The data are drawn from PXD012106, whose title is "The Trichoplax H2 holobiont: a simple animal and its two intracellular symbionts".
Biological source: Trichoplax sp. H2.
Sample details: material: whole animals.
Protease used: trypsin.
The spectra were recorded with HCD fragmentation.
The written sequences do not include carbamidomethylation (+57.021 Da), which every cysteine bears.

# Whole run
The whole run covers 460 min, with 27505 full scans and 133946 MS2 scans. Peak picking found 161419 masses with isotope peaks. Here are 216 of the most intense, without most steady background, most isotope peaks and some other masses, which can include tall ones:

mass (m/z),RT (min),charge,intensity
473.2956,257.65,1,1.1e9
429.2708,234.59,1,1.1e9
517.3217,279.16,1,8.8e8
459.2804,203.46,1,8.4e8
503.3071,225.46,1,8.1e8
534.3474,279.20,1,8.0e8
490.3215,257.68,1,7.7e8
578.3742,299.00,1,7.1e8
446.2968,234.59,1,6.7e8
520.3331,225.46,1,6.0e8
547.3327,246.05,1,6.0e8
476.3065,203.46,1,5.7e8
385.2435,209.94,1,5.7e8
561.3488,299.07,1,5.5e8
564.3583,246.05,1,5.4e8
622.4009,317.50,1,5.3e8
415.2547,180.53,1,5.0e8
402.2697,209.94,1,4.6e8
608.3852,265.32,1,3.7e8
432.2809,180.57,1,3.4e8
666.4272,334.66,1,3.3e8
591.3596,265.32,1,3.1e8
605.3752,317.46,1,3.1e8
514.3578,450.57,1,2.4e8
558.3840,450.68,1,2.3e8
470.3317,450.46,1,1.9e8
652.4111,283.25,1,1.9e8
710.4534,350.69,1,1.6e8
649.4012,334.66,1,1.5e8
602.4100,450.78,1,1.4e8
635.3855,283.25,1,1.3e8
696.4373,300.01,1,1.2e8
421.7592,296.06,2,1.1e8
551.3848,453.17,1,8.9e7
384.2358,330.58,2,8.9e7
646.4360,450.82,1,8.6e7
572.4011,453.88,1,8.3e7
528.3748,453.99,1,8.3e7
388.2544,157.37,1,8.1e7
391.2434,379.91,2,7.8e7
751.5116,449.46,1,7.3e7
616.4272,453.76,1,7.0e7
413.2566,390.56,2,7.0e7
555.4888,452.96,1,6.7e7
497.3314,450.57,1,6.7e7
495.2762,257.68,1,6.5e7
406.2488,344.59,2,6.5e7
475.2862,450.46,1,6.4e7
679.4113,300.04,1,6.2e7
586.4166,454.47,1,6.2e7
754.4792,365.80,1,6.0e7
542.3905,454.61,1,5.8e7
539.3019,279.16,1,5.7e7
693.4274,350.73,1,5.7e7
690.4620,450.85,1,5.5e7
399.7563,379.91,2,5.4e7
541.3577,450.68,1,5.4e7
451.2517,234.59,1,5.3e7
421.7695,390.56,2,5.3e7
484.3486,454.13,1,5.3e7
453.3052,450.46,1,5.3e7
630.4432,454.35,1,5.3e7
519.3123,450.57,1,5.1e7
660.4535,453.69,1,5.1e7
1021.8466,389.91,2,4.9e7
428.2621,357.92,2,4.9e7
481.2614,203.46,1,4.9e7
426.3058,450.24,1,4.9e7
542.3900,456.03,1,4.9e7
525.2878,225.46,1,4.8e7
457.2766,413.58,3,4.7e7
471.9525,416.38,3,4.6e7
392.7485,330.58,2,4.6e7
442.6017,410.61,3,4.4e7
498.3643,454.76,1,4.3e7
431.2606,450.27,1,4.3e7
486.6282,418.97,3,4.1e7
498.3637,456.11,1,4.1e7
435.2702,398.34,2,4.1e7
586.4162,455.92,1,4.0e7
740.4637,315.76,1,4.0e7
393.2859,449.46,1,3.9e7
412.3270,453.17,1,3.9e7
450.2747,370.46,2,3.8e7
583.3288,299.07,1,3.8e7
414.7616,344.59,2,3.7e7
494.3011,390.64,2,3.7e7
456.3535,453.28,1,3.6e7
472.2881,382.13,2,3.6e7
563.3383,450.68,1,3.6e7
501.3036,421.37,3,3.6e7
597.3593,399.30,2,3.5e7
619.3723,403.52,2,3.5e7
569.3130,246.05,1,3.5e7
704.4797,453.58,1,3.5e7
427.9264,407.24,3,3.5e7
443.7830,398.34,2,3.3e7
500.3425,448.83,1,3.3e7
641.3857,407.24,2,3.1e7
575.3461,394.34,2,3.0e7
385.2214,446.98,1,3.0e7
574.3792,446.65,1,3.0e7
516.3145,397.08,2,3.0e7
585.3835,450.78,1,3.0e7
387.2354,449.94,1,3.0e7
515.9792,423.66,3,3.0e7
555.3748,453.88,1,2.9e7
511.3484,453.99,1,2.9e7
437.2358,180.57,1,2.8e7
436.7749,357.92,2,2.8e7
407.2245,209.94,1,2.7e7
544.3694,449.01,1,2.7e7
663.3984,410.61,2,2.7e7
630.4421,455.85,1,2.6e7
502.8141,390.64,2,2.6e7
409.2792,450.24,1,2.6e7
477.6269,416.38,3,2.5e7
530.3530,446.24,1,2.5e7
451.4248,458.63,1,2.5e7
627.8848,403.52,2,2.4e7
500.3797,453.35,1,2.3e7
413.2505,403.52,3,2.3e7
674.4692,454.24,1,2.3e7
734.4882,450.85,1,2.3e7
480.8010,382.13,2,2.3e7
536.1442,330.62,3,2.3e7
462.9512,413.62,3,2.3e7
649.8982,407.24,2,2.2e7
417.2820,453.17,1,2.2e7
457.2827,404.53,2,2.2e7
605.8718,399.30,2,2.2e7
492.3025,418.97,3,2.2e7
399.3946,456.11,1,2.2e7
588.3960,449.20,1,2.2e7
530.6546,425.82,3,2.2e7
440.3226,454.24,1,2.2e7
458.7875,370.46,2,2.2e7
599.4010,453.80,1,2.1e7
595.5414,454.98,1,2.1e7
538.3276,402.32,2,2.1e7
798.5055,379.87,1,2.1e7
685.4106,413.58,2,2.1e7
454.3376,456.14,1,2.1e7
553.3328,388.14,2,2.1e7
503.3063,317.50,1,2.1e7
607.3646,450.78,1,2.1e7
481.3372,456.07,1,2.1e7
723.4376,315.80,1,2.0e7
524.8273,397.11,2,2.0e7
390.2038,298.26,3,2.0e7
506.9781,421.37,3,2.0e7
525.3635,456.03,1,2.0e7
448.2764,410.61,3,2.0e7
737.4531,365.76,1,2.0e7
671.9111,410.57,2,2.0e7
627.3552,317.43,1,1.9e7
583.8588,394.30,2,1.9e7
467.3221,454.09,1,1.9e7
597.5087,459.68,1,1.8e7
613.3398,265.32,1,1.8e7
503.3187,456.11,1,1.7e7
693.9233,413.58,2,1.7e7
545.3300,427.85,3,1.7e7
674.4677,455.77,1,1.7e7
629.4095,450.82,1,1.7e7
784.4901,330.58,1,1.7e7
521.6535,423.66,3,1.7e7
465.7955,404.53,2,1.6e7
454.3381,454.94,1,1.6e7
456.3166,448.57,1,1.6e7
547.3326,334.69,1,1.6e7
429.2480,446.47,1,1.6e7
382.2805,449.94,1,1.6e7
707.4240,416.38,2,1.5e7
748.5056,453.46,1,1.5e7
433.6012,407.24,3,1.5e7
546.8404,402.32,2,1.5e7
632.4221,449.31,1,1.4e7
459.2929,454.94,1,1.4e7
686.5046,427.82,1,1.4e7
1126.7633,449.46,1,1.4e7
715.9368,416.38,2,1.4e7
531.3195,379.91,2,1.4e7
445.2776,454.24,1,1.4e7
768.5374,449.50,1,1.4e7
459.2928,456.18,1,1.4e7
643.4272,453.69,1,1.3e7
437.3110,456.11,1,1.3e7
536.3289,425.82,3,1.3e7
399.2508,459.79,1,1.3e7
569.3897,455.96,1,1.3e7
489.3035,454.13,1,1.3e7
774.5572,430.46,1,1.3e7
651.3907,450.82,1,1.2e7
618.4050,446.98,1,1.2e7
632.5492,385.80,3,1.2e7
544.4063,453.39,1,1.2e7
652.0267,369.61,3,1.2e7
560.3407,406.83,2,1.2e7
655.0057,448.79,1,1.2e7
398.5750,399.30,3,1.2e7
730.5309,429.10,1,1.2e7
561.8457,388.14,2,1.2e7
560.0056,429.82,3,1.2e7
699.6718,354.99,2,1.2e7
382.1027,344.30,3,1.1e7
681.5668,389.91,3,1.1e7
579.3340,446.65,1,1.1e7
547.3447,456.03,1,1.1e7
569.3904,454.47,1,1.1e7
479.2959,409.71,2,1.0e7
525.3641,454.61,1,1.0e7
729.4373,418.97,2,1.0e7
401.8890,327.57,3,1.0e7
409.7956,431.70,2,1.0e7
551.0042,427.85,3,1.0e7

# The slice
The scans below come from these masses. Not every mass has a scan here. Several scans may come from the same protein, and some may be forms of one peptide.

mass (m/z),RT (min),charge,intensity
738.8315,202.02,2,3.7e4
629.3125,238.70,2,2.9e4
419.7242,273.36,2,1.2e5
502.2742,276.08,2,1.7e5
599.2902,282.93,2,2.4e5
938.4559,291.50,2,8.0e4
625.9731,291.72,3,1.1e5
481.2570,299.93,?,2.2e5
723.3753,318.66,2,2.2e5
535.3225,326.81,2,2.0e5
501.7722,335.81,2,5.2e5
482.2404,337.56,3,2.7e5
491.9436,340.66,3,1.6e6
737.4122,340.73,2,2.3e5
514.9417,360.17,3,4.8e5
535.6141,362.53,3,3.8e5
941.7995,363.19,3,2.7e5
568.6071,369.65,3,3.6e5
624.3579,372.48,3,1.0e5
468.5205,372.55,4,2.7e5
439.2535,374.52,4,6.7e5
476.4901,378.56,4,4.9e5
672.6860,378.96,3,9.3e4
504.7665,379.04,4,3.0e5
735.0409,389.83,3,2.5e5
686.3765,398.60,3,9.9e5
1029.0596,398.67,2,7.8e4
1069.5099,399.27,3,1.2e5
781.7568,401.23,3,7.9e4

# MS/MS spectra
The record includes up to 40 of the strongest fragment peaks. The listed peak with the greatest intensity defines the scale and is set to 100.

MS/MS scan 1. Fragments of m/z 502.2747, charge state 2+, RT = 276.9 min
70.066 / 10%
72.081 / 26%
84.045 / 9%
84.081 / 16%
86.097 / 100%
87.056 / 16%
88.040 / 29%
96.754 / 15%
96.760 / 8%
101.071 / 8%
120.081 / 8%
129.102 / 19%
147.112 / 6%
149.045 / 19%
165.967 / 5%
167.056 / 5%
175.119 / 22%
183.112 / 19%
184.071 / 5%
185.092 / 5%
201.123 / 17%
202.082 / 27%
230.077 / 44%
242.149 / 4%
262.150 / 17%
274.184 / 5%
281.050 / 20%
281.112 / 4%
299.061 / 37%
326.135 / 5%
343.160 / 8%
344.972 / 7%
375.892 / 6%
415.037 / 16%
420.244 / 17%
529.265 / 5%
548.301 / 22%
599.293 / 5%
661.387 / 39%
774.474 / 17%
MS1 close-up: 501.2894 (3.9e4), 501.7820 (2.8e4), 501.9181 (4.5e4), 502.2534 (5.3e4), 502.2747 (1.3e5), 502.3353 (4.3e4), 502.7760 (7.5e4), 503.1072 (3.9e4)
Explained peaks: 86.097 (L/I immonium); 230.077 (b_2); 661.387 (y_6); 88.040 (D immonium); 202.082 (a_2); 548.301 (y_5); 129.102 (y_1-H2O); 420.244 (y_4); 774.474 (y_7); 84.081 (K-NH3 immonium); 87.056 (a_1); 84.045 (Q-NH3 immonium); 101.071 (Q immonium); 343.160 (b_3); 147.112 (y_1); 326.135 (b_3-NH3); 242.149 (int. LQ)
Top candidate: NDILQATTK 0.99

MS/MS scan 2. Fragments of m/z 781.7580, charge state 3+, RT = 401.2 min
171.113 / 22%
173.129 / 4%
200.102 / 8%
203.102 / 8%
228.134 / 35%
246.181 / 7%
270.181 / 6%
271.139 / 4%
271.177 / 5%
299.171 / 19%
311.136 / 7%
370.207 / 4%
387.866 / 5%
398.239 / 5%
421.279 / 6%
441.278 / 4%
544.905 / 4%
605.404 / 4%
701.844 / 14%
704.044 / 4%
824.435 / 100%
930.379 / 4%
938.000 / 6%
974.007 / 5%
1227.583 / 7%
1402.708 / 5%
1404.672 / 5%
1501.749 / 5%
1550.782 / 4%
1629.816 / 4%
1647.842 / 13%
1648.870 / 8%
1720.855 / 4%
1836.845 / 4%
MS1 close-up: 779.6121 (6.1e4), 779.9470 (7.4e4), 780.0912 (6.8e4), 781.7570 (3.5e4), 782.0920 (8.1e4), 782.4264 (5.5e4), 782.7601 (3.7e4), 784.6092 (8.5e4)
Explained peaks: 824.435 (y_15++); 228.134 (int. VQ); 171.113 (b_2); 299.171 (int. VQA); 200.102 (int. QA); 246.181 (y_2); 1227.583 (y_11); 270.181 (b_3); 938.000 (y_18++); 421.279 (int. PPLI); 398.239 (b_4); 605.404 (int. PPLIAL); 930.379 (y_8)
Top candidate: AVVQAGAVPPLIALLSHDDDDVK 0.90

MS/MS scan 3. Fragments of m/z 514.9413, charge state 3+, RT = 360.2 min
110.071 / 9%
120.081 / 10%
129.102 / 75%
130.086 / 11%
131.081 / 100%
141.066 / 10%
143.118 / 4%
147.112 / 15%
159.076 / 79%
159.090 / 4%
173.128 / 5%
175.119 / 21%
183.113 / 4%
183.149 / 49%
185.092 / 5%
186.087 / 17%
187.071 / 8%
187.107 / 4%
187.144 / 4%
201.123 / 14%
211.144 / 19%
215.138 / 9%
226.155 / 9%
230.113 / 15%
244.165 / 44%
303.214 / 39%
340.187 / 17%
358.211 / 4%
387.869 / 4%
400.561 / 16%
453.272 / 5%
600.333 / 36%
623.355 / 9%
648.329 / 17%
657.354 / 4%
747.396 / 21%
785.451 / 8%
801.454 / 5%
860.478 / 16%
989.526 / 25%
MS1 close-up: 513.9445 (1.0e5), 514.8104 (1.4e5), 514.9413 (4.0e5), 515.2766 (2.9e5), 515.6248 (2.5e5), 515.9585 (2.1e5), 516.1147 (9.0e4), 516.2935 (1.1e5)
Explained peaks: 131.081 (a_2); 159.076 (b_2); 183.149 (int. PI-CO); 303.214 (y_2); 600.333 (y_10++); 989.526 (y_8); 175.119 (y_1); 747.396 (y_6); 211.144 (int. PI); 340.187 (int. PIE); 648.329 (y_5); 186.087 (int. AN); 860.478 (y_7); 230.113 (b_3); 201.123 (int. VT); 141.066 (b_2-H2O); 453.272 (int. PIEI); 173.128 (int. VT-CO); 657.354 (y_11++); 183.113 (int. VT-H2O)
Top candidate: SAANPIEIVTEDKR 0.99

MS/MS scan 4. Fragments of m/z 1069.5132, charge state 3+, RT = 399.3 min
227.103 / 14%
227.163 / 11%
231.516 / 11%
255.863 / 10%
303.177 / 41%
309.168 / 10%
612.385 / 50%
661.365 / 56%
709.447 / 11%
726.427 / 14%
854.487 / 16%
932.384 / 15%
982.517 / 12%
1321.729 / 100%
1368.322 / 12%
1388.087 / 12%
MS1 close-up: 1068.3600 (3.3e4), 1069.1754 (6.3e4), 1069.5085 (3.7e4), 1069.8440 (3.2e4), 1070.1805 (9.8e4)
Explained peaks: 1321.729 (y_11); 661.365 (y_11++); 612.385 (y_5); 303.177 (y_2); 854.487 (y_7); 726.427 (y_6); 227.103 (int. PE)
Top candidate: MDLDNSGSLSVDEFM[Oxidation]NLPELQQNPLVQR as its M+1 isotope 0.30; else M[Oxidation]DLDNSGSLSVDEFMNLPELQQNPLVQR as its M+1 isotope 0.30; else another sequence or form 0.40
The site of the modification is ambiguous.

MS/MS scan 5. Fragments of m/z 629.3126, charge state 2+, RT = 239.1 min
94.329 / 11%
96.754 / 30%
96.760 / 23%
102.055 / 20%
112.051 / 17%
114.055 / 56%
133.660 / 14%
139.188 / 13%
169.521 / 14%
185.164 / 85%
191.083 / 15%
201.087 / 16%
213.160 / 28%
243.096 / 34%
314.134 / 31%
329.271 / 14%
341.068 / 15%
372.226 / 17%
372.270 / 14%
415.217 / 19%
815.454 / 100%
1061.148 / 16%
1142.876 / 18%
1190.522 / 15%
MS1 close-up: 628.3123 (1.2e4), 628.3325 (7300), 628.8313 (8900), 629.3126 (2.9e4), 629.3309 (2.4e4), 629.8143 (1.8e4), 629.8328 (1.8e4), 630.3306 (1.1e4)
Explained peaks: 815.454 (y_7); 114.055 (b_1); 243.096 (b_2); 314.134 (b_3); 102.055 (E immonium)
Top candidate: [Acetyl]-AEAEPSELELK 0.90

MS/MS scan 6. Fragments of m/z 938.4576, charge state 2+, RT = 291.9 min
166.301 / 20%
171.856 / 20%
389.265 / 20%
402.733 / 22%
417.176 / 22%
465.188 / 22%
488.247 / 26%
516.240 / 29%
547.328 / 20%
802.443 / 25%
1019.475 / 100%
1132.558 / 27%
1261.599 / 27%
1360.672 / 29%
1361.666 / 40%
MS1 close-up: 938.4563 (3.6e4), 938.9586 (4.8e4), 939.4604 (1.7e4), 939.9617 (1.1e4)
Explained peaks: 1019.475 (y_9); 1361.666 (y_12 M+1); 516.240 (b_5); 1360.672 (y_12); 1261.599 (y_11); 1132.558 (y_10); 488.247 (a_5); 417.176 (b_4)
Top candidate: STNNVVEISEDGQSLQR 0.90

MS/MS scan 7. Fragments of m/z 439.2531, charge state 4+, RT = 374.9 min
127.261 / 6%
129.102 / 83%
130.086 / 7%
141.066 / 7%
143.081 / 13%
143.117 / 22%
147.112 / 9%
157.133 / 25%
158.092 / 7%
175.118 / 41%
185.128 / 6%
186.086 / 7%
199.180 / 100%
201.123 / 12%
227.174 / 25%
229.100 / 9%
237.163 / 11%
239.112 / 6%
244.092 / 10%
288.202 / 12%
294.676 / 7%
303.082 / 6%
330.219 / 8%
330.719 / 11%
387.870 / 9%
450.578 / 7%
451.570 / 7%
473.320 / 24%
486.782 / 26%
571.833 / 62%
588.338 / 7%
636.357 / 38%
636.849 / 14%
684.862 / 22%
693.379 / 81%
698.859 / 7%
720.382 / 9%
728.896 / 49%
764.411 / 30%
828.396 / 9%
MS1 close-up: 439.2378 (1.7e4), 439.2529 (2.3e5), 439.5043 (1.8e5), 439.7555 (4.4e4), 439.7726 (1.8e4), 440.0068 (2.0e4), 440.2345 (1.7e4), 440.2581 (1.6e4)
Explained peaks: 199.180 (a_2); 693.379 (y_12++); 571.833 (y_10++); 728.896 (y_13++); 175.118 (y_1); 636.357 (y_11++); 764.411 (y_14++); 486.782 (y_8++); 227.174 (b_2); 157.133 (int. LA-CO); 473.320 (y_4); 684.862 (y_12-NH3++); 143.081 (int. AA); 288.202 (y_2); 237.163 (y_4++); 244.092 (int. NE); 720.382 (y_13-NH3++); 186.086 (int. AN); 158.092 (y_1-NH3); 294.676 (y_5++); 185.128 (int. LA)
Top candidate: LLAANEGIIRDDGKLR 0.99

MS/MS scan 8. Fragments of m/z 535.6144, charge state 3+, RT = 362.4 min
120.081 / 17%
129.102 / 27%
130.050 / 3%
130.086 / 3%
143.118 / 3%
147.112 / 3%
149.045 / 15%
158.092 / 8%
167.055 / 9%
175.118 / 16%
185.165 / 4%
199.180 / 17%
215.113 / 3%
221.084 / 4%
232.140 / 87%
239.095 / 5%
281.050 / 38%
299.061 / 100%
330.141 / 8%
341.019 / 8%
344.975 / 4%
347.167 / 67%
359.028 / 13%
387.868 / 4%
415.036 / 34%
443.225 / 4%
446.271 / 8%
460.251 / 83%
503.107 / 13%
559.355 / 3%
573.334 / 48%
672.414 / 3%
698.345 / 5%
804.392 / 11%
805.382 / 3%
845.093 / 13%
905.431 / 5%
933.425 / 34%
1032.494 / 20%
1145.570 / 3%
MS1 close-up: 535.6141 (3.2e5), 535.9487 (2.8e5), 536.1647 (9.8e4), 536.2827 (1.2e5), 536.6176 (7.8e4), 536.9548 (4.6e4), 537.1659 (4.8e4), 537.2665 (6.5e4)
Explained peaks: 232.140 (y_2); 460.251 (y_4); 347.167 (y_3); 573.334 (y_5); 933.425 (b_8); 1032.494 (b_9); 120.081 (F immonium); 175.118 (y_1); 804.392 (b_7); 330.141 (y_3-NH3); 158.092 (y_1-NH3); 905.431 (a_8); 443.225 (y_4-NH3); 1145.570 (b_10); 215.113 (y_2-NH3)
Top candidate: KFLQDGDEVIIN[Deamidated]GR 0.99

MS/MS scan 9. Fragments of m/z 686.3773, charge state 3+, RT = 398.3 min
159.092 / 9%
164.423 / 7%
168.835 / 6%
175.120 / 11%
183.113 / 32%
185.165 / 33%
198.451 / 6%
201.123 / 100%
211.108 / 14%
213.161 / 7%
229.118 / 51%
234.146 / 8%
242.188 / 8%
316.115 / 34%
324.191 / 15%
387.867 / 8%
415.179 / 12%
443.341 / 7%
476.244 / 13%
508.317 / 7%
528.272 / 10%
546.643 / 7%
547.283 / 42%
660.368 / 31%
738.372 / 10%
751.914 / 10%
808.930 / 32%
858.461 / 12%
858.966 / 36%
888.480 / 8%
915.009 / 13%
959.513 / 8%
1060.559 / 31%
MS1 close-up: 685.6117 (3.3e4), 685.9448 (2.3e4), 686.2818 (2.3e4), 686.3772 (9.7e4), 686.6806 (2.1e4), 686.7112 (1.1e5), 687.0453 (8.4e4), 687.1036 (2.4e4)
Explained peaks: 201.123 (a_2); 229.118 (b_2); 547.283 (y_5); 316.115 (int. DEA); 185.165 (int. VL-CO); 808.930 (y_15++); 660.368 (y_6); 1060.559 (y_10); 324.191 (b_3-H2O); 211.108 (b_2-H2O); 915.009 (y_17++); 476.244 (y_4); 415.179 (int. VDEA); 858.461 (y_16++); 738.372 (b_7-H2O); 234.146 (y_2); 888.480 (y_8); 242.188 (int. IK); 959.513 (y_9); 213.161 (int. VL)
Top candidate: EVLVDEAIKTAEVIANQSK 0.99

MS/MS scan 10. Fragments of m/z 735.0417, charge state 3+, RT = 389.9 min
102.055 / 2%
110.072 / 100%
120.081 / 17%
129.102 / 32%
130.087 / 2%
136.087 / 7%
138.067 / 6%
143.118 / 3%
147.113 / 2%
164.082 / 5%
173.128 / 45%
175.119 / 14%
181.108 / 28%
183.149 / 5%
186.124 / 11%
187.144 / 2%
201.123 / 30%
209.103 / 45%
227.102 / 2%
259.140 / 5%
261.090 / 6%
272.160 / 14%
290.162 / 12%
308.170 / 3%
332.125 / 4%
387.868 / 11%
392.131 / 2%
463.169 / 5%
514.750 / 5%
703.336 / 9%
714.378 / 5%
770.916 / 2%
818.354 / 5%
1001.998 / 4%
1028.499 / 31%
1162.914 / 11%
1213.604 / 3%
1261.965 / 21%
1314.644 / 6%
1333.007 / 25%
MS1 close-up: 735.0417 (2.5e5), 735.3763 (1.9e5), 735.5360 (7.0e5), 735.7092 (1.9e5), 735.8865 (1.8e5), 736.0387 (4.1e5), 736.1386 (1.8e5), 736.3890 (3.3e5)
Explained peaks: 173.128 (a_2); 1028.499 (y_9); 201.123 (b_2); 175.119 (y_1); 272.160 (b_3); 703.336 (y_6); 1314.644 (y_12); 818.354 (y_7); 514.750 (y_9++); 714.378 (y_13++); 463.169 (int. AMEM); 1001.998 (y_18++); 332.125 (int. AME); 1213.604 (y_11); 102.055 (E immonium); 770.916 (y_14++); 392.131 (int. MEM)
Top candidate: SLAMEMILTGKPIDAQEAER 0.99

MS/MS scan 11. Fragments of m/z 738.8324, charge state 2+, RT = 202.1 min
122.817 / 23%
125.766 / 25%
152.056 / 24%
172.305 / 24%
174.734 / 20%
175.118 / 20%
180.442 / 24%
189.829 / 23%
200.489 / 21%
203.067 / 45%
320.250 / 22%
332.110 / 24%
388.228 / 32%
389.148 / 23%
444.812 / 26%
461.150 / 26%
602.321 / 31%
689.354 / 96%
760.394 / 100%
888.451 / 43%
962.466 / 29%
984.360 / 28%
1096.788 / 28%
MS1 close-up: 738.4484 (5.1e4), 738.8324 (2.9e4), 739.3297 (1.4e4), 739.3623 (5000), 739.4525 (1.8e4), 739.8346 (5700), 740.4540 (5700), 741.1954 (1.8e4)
Explained peaks: 760.394 (y_7); 689.354 (y_6); 203.067 (b_2); 888.451 (y_8); 388.228 (y_3); 602.321 (y_5); 461.150 (b_4); 332.110 (b_3); 175.118 (y_1)
Top candidate: SDEEQQASDVVNR 0.99

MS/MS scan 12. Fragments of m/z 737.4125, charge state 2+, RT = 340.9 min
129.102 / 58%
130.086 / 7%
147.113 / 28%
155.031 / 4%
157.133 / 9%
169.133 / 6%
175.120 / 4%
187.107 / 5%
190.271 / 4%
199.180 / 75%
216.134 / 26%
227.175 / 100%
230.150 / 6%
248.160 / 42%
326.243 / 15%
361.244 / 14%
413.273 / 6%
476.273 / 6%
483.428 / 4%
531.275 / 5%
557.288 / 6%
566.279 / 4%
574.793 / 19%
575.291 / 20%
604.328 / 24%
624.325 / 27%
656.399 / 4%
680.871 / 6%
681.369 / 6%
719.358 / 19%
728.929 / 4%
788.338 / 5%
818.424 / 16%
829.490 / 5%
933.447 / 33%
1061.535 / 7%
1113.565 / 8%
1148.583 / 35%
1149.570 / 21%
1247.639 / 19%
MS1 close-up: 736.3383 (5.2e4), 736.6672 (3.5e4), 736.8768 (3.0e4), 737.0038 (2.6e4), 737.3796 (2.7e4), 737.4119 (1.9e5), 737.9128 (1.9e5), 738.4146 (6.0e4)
Explained peaks: 227.175 (b_2); 199.180 (a_2); 129.102 (y_1-H2O); 248.160 (y_2); 1148.583 (y_10); 933.447 (y_8); 147.113 (y_1); 624.325 (y_11++); 216.134 (int. SK); 604.328 (y_5); 575.291 (y_10++ M+1); 719.358 (y_6); 574.793 (y_10++); 1247.639 (y_11); 818.424 (y_7); 326.243 (b_3); 361.244 (y_3); 1113.565 (b_10); 1061.535 (y_9); 130.086 (y_1-NH3); 413.273 (b_4); 557.288 (b_10++); 230.150 (y_2-H2O); 476.273 (y_4); 681.369 (y_12++ M+1); 680.871 (y_12++); 531.275 (y_9++); 187.107 (int. VS); 656.399 (b_6); 566.279 (y_10-NH3++)
Top candidate: LLVSKDVDQDITK 0.99

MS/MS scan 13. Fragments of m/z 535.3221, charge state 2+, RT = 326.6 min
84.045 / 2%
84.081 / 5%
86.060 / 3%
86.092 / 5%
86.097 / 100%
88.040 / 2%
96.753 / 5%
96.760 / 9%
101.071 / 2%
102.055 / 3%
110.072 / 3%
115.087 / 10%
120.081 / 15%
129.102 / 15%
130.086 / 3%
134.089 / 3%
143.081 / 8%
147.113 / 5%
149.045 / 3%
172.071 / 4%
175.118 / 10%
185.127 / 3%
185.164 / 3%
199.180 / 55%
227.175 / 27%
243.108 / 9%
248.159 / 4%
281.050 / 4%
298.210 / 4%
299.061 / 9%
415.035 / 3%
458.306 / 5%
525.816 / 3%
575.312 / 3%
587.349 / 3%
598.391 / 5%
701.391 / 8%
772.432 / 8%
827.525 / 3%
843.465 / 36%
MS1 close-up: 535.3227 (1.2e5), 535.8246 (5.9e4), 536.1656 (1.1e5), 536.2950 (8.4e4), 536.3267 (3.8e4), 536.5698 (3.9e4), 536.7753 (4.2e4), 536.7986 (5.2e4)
Explained peaks: 86.097 (L/I immonium); 199.180 (a_2); 843.465 (y_8); 227.175 (b_2); 115.087 (int. AA-CO); 175.118 (y_1); 772.432 (y_7); 701.391 (y_6); 143.081 (int. AA); 458.306 (y_4); 298.210 (b_3); 185.127 (int. LA); 102.055 (E immonium); 587.349 (y_5); 84.045 (E-H2O immonium)
Top candidate: LLAANEGIIR 0.99

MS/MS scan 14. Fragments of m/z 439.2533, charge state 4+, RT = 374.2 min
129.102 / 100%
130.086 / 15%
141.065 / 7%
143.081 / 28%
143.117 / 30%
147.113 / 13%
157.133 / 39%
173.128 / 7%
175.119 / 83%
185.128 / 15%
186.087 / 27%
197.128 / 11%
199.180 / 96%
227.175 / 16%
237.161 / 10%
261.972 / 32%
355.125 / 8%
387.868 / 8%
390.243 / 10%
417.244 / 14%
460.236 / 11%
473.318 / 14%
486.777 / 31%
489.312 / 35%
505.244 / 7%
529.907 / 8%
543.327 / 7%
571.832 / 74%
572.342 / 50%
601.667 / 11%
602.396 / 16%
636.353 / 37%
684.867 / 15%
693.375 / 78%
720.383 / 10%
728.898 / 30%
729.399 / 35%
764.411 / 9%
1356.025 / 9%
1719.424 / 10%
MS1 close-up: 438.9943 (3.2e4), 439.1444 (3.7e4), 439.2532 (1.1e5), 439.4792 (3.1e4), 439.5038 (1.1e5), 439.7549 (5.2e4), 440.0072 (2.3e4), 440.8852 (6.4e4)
The same precursor as scan 7. Recurring here: scan 7's y_4, y_4++, y_8++, y_10++, y_11++, y_12++, y_13++ and y_14++.
Explained peaks: 199.180 (a_2); 175.119 (y_1); 693.375 (y_12++); 571.832 (y_10++); 157.133 (int. LA-CO); 636.353 (y_11++); 729.399 (y_13++ M+1); 486.777 (y_8++); 728.898 (y_13++); 143.081 (int. AA); 186.087 (int. AN); 227.175 (b_2); 684.867 (y_12-NH3++); 185.128 (int. LA); 473.318 (y_4); 237.161 (y_4++); 720.383 (y_13-NH3++); 764.411 (y_14++); 543.327 (y_9++)
Top candidate: LLAANEGIIRDDGKLR 0.99

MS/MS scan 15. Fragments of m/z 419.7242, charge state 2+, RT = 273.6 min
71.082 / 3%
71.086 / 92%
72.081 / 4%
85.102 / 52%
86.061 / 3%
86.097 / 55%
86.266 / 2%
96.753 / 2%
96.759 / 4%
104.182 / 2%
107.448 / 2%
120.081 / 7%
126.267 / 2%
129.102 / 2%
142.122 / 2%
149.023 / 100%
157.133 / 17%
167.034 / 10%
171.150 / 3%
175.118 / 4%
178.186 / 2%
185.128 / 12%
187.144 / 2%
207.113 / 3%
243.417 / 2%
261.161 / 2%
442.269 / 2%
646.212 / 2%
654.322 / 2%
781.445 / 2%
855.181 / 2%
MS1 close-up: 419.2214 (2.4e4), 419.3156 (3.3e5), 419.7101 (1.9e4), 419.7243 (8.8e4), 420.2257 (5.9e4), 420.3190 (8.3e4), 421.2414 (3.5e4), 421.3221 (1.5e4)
Explained peaks: 86.097 (L/I immonium); 157.133 (a_2); 185.128 (b_2); 120.081 (F immonium); 175.118 (y_1); 654.322 (y_6)
Top candidate: LASFSSAR 0.75; else another sequence or form 0.25

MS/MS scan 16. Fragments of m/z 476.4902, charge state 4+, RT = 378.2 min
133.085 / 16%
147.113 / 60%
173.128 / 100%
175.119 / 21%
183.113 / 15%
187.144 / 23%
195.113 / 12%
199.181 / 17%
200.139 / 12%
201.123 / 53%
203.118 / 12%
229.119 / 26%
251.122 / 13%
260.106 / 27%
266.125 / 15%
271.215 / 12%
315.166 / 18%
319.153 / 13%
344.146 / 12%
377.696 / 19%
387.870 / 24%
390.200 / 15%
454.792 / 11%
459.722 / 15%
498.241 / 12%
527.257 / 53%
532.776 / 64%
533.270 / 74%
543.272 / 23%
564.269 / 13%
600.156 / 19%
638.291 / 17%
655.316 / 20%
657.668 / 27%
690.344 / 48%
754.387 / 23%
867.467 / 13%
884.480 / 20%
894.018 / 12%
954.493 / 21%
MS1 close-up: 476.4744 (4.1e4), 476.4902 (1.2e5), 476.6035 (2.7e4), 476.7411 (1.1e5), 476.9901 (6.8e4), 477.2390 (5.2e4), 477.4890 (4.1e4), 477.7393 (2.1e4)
Explained peaks: 173.128 (int. SL-CO); 533.270 (y_9-NH3++); 532.776 (y_9-H2O++); 147.113 (y_1); 201.123 (int. SL); 527.257 (y_4); 690.344 (b_6); 260.106 (int. MQ); 229.119 (int. VE); 754.387 (y_6); 543.272 (b_5); 954.493 (y_8); 655.316 (y_5); 377.696 (y_6++); 315.166 (b_3); 638.291 (y_5-NH3); 266.125 (int. QH); 390.200 (y_3); 183.113 (b_2-NH3); 319.153 (y_5-H2O++); 867.467 (y_7); 200.139 (b_2); 344.146 (int. DVE)
Top candidate: AKDVEFMQSLVQHQDK 0.99

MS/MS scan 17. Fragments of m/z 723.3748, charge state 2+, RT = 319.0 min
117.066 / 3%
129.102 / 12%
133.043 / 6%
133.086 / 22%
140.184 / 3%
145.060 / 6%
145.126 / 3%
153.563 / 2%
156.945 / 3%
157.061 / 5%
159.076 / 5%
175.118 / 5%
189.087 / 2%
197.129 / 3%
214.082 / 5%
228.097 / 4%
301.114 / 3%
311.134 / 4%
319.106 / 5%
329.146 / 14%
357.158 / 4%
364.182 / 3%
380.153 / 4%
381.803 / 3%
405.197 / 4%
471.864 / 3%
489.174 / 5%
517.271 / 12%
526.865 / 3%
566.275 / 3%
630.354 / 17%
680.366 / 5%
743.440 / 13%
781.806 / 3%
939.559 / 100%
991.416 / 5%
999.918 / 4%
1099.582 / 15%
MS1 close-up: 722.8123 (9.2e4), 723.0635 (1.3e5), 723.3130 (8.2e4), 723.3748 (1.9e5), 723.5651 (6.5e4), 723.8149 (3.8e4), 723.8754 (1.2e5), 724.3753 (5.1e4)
Explained peaks: 939.559 (y_8); 630.354 (y_5); 1099.582 (y_9); 329.146 (b_4-H2O); 743.440 (y_6); 517.271 (y_4); 133.043 (C(cam) immonium); 159.076 (b_2); 175.118 (y_1); 489.174 (b_5-H2O); 357.158 (int. CPV); 228.097 (b_3-H2O); 197.129 (int. PV); 189.087 (int. ST)
Top candidate: ASSTCPVILENVR 0.99

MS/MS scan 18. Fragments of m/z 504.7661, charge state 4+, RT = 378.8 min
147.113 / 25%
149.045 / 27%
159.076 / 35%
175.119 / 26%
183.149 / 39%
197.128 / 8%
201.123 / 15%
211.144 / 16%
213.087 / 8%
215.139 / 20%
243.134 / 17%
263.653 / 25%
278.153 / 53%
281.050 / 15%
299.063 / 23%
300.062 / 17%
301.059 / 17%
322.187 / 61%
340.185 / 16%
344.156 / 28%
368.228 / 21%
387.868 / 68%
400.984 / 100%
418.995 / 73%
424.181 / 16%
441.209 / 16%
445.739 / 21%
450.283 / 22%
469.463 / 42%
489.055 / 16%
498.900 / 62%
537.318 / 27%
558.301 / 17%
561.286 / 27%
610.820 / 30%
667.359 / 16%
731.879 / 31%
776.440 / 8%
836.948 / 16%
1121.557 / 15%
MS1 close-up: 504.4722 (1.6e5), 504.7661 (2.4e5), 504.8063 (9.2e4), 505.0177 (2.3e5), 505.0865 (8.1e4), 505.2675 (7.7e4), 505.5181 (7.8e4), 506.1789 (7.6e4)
Against scan 3, this peptide measures about 473.23 Da heavier. Shared peaks include scan 3's b_2. Moved by the same mass, divided by the ion's charge: that scan's y_2 to 776.440 (y_6 here), y_5 to 1121.557 (y_9 here), y_10++ to 836.948 (y_14++ here).
Explained peaks: 278.153 (y_2); 159.076 (b_2); 731.879 (y_12++); 610.820 (y_10++); 344.156 (b_4); 561.286 (y_9++); 147.113 (y_1); 558.301 (y_14+++); 836.948 (y_14++); 667.359 (y_11++); 441.209 (b_5); 340.185 (int. PIE); 424.181 (b_5-NH3); 1121.557 (y_9); 776.440 (y_6)
Top candidate: SAANPIEIVTEDKRVDMK 0.99

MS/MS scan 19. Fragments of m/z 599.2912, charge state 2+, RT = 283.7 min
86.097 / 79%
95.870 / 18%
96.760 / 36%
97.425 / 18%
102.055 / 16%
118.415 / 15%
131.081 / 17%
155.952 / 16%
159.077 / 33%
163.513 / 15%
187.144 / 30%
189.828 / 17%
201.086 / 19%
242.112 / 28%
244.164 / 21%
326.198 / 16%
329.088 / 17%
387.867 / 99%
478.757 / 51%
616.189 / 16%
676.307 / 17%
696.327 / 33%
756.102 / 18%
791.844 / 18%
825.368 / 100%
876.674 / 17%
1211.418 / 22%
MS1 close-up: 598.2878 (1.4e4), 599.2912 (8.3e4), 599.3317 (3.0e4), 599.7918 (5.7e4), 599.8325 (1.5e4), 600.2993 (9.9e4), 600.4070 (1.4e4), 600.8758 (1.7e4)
Explained peaks: 825.368 (y_7); 86.097 (L/I immonium); 696.327 (y_6); 159.077 (b_2); 242.112 (b_3-H2O); 131.081 (a_2); 102.055 (E immonium)
Top candidate: SATIESDTFAR 0.90

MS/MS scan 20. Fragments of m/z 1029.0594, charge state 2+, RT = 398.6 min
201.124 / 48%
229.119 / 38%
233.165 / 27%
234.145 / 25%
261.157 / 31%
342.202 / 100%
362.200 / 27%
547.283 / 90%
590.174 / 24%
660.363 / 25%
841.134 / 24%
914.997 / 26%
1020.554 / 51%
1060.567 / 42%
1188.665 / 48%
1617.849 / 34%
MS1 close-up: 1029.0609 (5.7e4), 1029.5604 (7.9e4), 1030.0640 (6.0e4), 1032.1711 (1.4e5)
The same neutral mass as scan 9, in a different charge state and at about the same time. Shared peaks include scan 9's b_2, y_2, y_5, y_6, y_10 and y_17++.
Explained peaks: 342.202 (b_3); 547.283 (y_5); 1020.554 (prec-NH3++); 201.124 (a_2); 1188.665 (y_11); 1060.567 (y_10); 229.119 (b_2); 362.200 (y_3); 914.997 (y_17++); 234.145 (y_2); 660.363 (y_6)
Top candidate: EVLVDEAIKTAEVIANQSK 0.90

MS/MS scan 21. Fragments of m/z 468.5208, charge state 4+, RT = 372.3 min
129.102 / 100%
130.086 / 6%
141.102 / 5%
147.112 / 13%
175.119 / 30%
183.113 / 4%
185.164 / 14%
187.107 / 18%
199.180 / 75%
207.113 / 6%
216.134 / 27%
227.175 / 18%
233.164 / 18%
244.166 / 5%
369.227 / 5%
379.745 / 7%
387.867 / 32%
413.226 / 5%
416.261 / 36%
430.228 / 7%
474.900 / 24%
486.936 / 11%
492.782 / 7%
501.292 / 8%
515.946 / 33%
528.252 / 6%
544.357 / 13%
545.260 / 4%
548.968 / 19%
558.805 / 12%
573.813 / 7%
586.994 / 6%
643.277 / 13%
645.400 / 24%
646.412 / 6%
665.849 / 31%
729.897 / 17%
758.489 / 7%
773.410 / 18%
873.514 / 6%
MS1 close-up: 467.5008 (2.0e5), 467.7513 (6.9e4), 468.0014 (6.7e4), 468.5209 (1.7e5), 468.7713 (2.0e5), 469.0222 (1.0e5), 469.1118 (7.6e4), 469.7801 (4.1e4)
Compared with scan 12, the neutral mass is about 397.24 Da heavier. The peaks in common include that scan's b_2. Shifted by that mass, divided by the ion's charge: that scan's y_1 to 544.357 (y_5 here), y_2 to 645.400 (y_6 here), y_3 to 758.489 (y_7 here), y_4 to 873.514 (y_8 here), y_9++ to 729.897 (y_13++ here).
Explained peaks: 199.180 (a_2); 416.261 (y_4); 515.946 (y_14+++); 665.849 (y_12++); 175.119 (y_1); 216.134 (int. SK); 645.400 (y_6); 548.968 (y_15+++); 187.107 (int. VS); 773.410 (y_14++); 227.175 (b_2); 729.897 (y_13++); 544.357 (y_5); 558.805 (y_10++); 486.936 (y_13+++); 501.292 (y_9++); 430.228 (int. VSKD); 379.745 (y_7++); 758.489 (y_7); 492.782 (y_9-NH3++); 873.514 (y_8); 369.227 (b_7-H2O++)
Top candidate: LLVSKDVDQDITKGAIR 0.99

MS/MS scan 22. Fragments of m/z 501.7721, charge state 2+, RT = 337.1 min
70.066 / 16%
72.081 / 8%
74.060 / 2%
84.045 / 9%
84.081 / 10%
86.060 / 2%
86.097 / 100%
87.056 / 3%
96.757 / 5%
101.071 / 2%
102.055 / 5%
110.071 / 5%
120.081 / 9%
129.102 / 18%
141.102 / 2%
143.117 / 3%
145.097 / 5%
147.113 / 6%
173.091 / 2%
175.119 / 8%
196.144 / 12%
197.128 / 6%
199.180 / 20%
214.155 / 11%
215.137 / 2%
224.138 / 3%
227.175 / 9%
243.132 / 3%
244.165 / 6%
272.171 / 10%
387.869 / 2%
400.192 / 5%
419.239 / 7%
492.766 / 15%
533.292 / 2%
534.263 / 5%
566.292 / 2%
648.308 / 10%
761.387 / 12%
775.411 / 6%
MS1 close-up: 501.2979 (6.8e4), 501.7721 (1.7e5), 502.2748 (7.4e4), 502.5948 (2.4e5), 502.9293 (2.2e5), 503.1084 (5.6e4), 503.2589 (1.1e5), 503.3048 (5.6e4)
Explained peaks: 86.097 (L/I immonium); 199.180 (int. IL-CO); 70.066 (P immonium); 492.766 (prec-H2O++); 761.387 (y_6); 214.155 (a_2); 272.171 (y_2); 648.308 (y_5); 227.175 (int. IL); 84.045 (Q-NH3 immonium); 120.081 (F immonium); 175.119 (y_1); 419.239 (y_3); 534.263 (y_4); 87.056 (N immonium); 224.138 (b_2-H2O); 566.292 (b_5-H2O); 101.071 (a_1)
Top candidate: QILNDFPR 0.99

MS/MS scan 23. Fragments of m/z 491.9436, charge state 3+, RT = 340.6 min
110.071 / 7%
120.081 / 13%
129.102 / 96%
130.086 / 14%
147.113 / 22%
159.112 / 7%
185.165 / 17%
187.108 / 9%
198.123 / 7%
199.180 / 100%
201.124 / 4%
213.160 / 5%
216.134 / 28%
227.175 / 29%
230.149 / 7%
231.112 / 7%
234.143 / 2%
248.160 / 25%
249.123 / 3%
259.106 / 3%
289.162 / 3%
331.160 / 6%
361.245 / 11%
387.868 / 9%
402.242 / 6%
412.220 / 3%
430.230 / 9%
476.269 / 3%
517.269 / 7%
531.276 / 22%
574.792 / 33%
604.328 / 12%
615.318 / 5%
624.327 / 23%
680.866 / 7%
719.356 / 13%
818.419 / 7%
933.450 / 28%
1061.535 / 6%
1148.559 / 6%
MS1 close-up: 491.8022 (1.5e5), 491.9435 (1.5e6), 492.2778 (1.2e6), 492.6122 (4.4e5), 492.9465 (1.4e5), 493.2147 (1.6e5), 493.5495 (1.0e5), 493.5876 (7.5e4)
Same neutral mass as scan 12, at another charge and at about the same time. Recurring here: that scan's y_6, y_7, y_8, y_9, y_9++, y_10++, y_11++ and y_12++.
Explained peaks: 199.180 (a_2); 129.102 (y_1-H2O); 574.792 (y_10++); 227.175 (b_2); 933.450 (y_8); 216.134 (int. SK); 248.160 (y_2); 624.327 (y_11++); 531.276 (y_9++); 147.113 (y_1); 185.165 (int. LV-CO); 130.086 (y_1-NH3); 719.356 (y_6); 604.328 (y_5); 361.245 (y_3); 430.230 (int. VSKD); 187.108 (int. VS); 818.419 (y_7); 198.123 (int. SK-H2O); 680.866 (y_12++); 159.112 (int. VS-CO); 230.149 (y_2-H2O); 331.160 (int. SKD); 1061.535 (y_9); 615.318 (y_11-H2O++); 213.160 (int. LV); 476.269 (y_4)
Top candidate: LLVSKDVDQDITK 0.99

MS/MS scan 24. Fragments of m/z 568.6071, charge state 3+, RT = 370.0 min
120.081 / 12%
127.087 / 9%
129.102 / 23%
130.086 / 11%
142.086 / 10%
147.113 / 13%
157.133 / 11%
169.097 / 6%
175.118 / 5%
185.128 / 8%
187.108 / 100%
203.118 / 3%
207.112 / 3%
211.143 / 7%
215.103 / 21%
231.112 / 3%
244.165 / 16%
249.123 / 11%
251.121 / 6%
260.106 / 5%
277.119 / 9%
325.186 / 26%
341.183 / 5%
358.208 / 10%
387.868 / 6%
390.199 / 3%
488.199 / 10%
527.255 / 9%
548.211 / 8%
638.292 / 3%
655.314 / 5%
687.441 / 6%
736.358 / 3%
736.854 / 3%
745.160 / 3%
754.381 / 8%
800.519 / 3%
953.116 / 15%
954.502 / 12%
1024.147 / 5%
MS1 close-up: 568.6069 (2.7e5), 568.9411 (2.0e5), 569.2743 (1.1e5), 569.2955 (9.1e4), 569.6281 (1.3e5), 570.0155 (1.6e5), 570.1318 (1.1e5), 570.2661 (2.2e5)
Against scan 16, the neutral mass is about 199.13 Da lighter. Recurring here: that scan's y_1, y_3, y_4, y_5, y_6 and y_8.
Explained peaks: 187.108 (a_2); 129.102 (y_1-H2O); 215.103 (b_2); 147.113 (y_1); 954.502 (y_8); 120.081 (F immonium); 249.123 (int. EF-CO); 130.086 (y_1-NH3); 277.119 (int. EF); 527.255 (y_4); 754.381 (y_6); 260.106 (int. MQ); 655.314 (y_5); 638.292 (y_5-NH3); 390.199 (y_3); 736.854 (y_12-NH3++); 736.358 (y_12-H2O++)
Top candidate: DVEFMQSLVQHQDK 0.99

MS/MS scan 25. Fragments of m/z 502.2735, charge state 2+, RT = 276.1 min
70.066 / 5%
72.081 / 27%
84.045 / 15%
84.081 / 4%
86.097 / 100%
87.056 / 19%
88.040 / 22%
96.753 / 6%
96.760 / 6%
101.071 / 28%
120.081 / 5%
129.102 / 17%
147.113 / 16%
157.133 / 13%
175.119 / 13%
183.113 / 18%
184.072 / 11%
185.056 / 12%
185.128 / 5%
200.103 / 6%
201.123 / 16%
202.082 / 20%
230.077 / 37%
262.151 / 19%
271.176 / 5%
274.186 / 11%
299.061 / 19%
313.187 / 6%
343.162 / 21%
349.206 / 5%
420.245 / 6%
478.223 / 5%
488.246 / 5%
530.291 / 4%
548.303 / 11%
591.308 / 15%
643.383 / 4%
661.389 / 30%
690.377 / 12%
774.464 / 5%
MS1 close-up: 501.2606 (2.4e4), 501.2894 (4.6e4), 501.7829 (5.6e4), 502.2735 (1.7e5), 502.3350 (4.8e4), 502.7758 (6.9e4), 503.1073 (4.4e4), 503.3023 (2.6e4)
Same precursor as scan 1. Recurring here: that scan's b_2, b_3, y_1, y_4, y_5, y_6 and y_7.
Explained peaks: 86.097 (L/I immonium); 230.077 (b_2); 661.389 (y_6); 101.071 (Q immonium); 88.040 (D immonium); 343.162 (b_3); 202.082 (a_2); 87.056 (a_1); 129.102 (y_1-H2O); 147.113 (y_1); 84.045 (Q-NH3 immonium); 548.303 (y_5); 420.245 (y_4); 200.103 (int. QA); 313.187 (int. LQA); 349.206 (y_3); 774.464 (y_7); 84.081 (K-NH3 immonium); 530.291 (y_5-H2O); 643.383 (y_6-H2O)
Top candidate: NDILQATTK 0.99

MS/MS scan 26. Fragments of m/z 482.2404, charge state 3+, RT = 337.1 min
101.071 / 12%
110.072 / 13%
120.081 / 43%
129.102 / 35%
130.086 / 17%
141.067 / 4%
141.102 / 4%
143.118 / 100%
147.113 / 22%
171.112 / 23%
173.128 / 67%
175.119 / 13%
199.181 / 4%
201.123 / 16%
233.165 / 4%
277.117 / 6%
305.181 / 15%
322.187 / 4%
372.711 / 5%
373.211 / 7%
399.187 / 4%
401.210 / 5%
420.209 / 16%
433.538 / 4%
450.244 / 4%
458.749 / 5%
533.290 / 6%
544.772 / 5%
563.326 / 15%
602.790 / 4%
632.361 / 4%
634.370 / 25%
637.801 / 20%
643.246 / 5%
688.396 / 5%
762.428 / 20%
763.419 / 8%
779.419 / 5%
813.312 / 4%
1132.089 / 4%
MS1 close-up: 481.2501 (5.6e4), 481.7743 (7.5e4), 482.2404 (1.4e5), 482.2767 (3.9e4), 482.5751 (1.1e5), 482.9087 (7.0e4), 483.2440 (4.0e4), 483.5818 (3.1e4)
Explained peaks: 143.118 (a_2); 120.081 (F immonium); 129.102 (y_1-H2O); 171.112 (b_2); 147.113 (y_1); 637.801 (y_12++); 130.086 (y_1-NH3); 420.209 (y_4); 305.181 (y_3); 110.072 (H immonium); 533.290 (y_5); 544.772 (y_10++); 458.749 (y_8++); 779.419 (y_7); 632.361 (y_6)
Top candidate: AVADGDHFVLN[Deamidated]GTK 0.99

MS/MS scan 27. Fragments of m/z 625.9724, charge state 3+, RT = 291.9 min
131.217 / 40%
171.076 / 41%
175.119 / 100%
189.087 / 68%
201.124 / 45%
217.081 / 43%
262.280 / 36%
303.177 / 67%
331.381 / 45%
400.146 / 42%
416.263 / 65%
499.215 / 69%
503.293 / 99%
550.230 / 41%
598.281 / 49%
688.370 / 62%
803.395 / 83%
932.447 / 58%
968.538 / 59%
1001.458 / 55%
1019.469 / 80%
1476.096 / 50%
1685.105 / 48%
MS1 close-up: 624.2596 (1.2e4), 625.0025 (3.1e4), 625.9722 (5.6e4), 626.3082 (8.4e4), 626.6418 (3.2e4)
Explained peaks: 175.119 (y_1); 503.293 (y_4); 803.395 (y_7); 1019.469 (y_9); 499.215 (b_5-NH3); 189.087 (b_2); 303.177 (y_2); 416.263 (y_3); 688.370 (y_6); 932.447 (y_8); 1001.458 (y_9-H2O); 598.281 (b_6-NH3); 201.124 (int. IS); 217.081 (int. SE); 400.146 (b_4-NH3); 171.076 (b_2-H2O)
Top candidate: STNNVVEISEDGQSLQR 0.99

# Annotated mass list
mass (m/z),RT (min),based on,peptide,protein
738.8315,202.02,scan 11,SDEEQQASDVVNR,J domain-containing protein (B3RR77)
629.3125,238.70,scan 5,[Acetyl]-AEAEPSELELK,Lupus La protein (B3RRE9)
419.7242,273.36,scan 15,LASFSSAR (uncertain),"V-type proton ATPase subunit H (B3S152), if the peptide is right"
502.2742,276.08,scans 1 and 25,NDILQATTK,Choline/carnitine acyltransferase domain-containing protein (B3RP88)
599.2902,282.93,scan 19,SATIESDTFAR,Choline/carnitine acyltransferase domain-containing protein (B3RP88)
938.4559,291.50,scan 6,STNNVVEISEDGQSLQR,Lupus La protein (B3RRE9)
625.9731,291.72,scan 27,STNNVVEISEDGQSLQR,Lupus La protein (B3RRE9)
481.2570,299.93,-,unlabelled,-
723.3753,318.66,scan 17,ASSTCPVILENVR,"Short/branched chain specific acyl-CoA dehydrogenase, mitochondrial (B3S2X4)"
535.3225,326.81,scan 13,LLAANEGIIR,Fumarylacetoacetase (B3RHY9)
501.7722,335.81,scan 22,QILNDFPR,Importin subunit alpha (B3RXH6)
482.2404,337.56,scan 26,AVADGDHFVLN[Deamidated]GTK,"Short/branched chain specific acyl-CoA dehydrogenase, mitochondrial (B3S2X4)"
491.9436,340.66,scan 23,LLVSKDVDQDITK,Importin subunit alpha (B3RXH6)
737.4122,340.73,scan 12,LLVSKDVDQDITK,Importin subunit alpha (B3RXH6)
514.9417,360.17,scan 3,SAANPIEIVTEDKR,Lupus La protein (B3RRE9)
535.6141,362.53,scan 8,KFLQDGDEVIIN[Deamidated]GR,Fumarylacetoacetase (B3RHY9)
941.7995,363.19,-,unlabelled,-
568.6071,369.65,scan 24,DVEFMQSLVQHQDK,Importin subunit alpha (B3RXH6)
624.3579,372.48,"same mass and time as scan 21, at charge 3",LLVSKDVDQDITKGAIR,Importin subunit alpha (B3RXH6)
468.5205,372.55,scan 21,LLVSKDVDQDITKGAIR,Importin subunit alpha (B3RXH6)
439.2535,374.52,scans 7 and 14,LLAANEGIIRDDGKLR,Fumarylacetoacetase (B3RHY9)
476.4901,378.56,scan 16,AKDVEFMQSLVQHQDK,Importin subunit alpha (B3RXH6)
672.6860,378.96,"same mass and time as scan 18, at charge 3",SAANPIEIVTEDKRVDMK,Lupus La protein (B3RRE9)
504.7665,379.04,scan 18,SAANPIEIVTEDKRVDMK,Lupus La protein (B3RRE9)
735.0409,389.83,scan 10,SLAMEMILTGKPIDAQEAER,"Probable enoyl-CoA hydratase, mitochondrial (B3RM37)"
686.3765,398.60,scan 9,EVLVDEAIKTAEVIANQSK,"Probable enoyl-CoA hydratase, mitochondrial (B3RM37)"
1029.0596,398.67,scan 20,EVLVDEAIKTAEVIANQSK,"Probable enoyl-CoA hydratase, mitochondrial (B3RM37)"
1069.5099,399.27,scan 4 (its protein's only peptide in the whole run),MDLDNSGSLSVDEFM[Oxidation]NLPELQQNPLVQR as its M+1 isotope (only a guess),"EF-hand domain-containing protein (B3RJK3), if the peptide is right (rests on one peptide)"
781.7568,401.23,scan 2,AVVQAGAVPPLIALLSHDDDDVK,Importin subunit alpha (B3RXH6)

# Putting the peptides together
- Scans 1, 19 and 25: 2 peptides of Choline/carnitine acyltransferase domain-containing protein (TRIADDRAFT_20587, B3RP88, Trichoplax adhaerens). These scans cover residues 385-393 and 464-474 of its 618 residues.
- Scans 2, 12, 16, 21, 22, 23 and 24: 6 peptides of Importin subunit alpha (TRIADDRAFT_56212, B3RXH6, Trichoplax adhaerens). These scans cover residues 153-160, 166-182, 186-208 and 470-485 of its 533 residues.
- Scans 3, 5, 6, 18 and 27: 4 peptides of Lupus La protein (TRIADDRAFT_54211, B3RRE9, Trichoplax adhaerens). These scans cover residues 2-12 and 34-68 of its 351 residues.
- Scans 7, 8, 13 and 14: 3 peptides of Fumarylacetoacetase (TRIADDRAFT_49733, B3RHY9, Trichoplax adhaerens). These scans cover residues 88-103 and 379-392 of its 414 residues.
- Scans 9, 10 and 20: 2 peptides of Probable enoyl-CoA hydratase, mitochondrial (TRIADDRAFT_52223, B3RM37, Trichoplax adhaerens). These scans cover residues 200-219 and 230-248 of its 304 residues.
- Scans 17 and 26: 2 peptides of Short/branched chain specific acyl-CoA dehydrogenase, mitochondrial (TRIADDRAFT_58518, B3S2X4, Trichoplax adhaerens). These scans cover residues 130-143 and 195-207 of its 370 residues.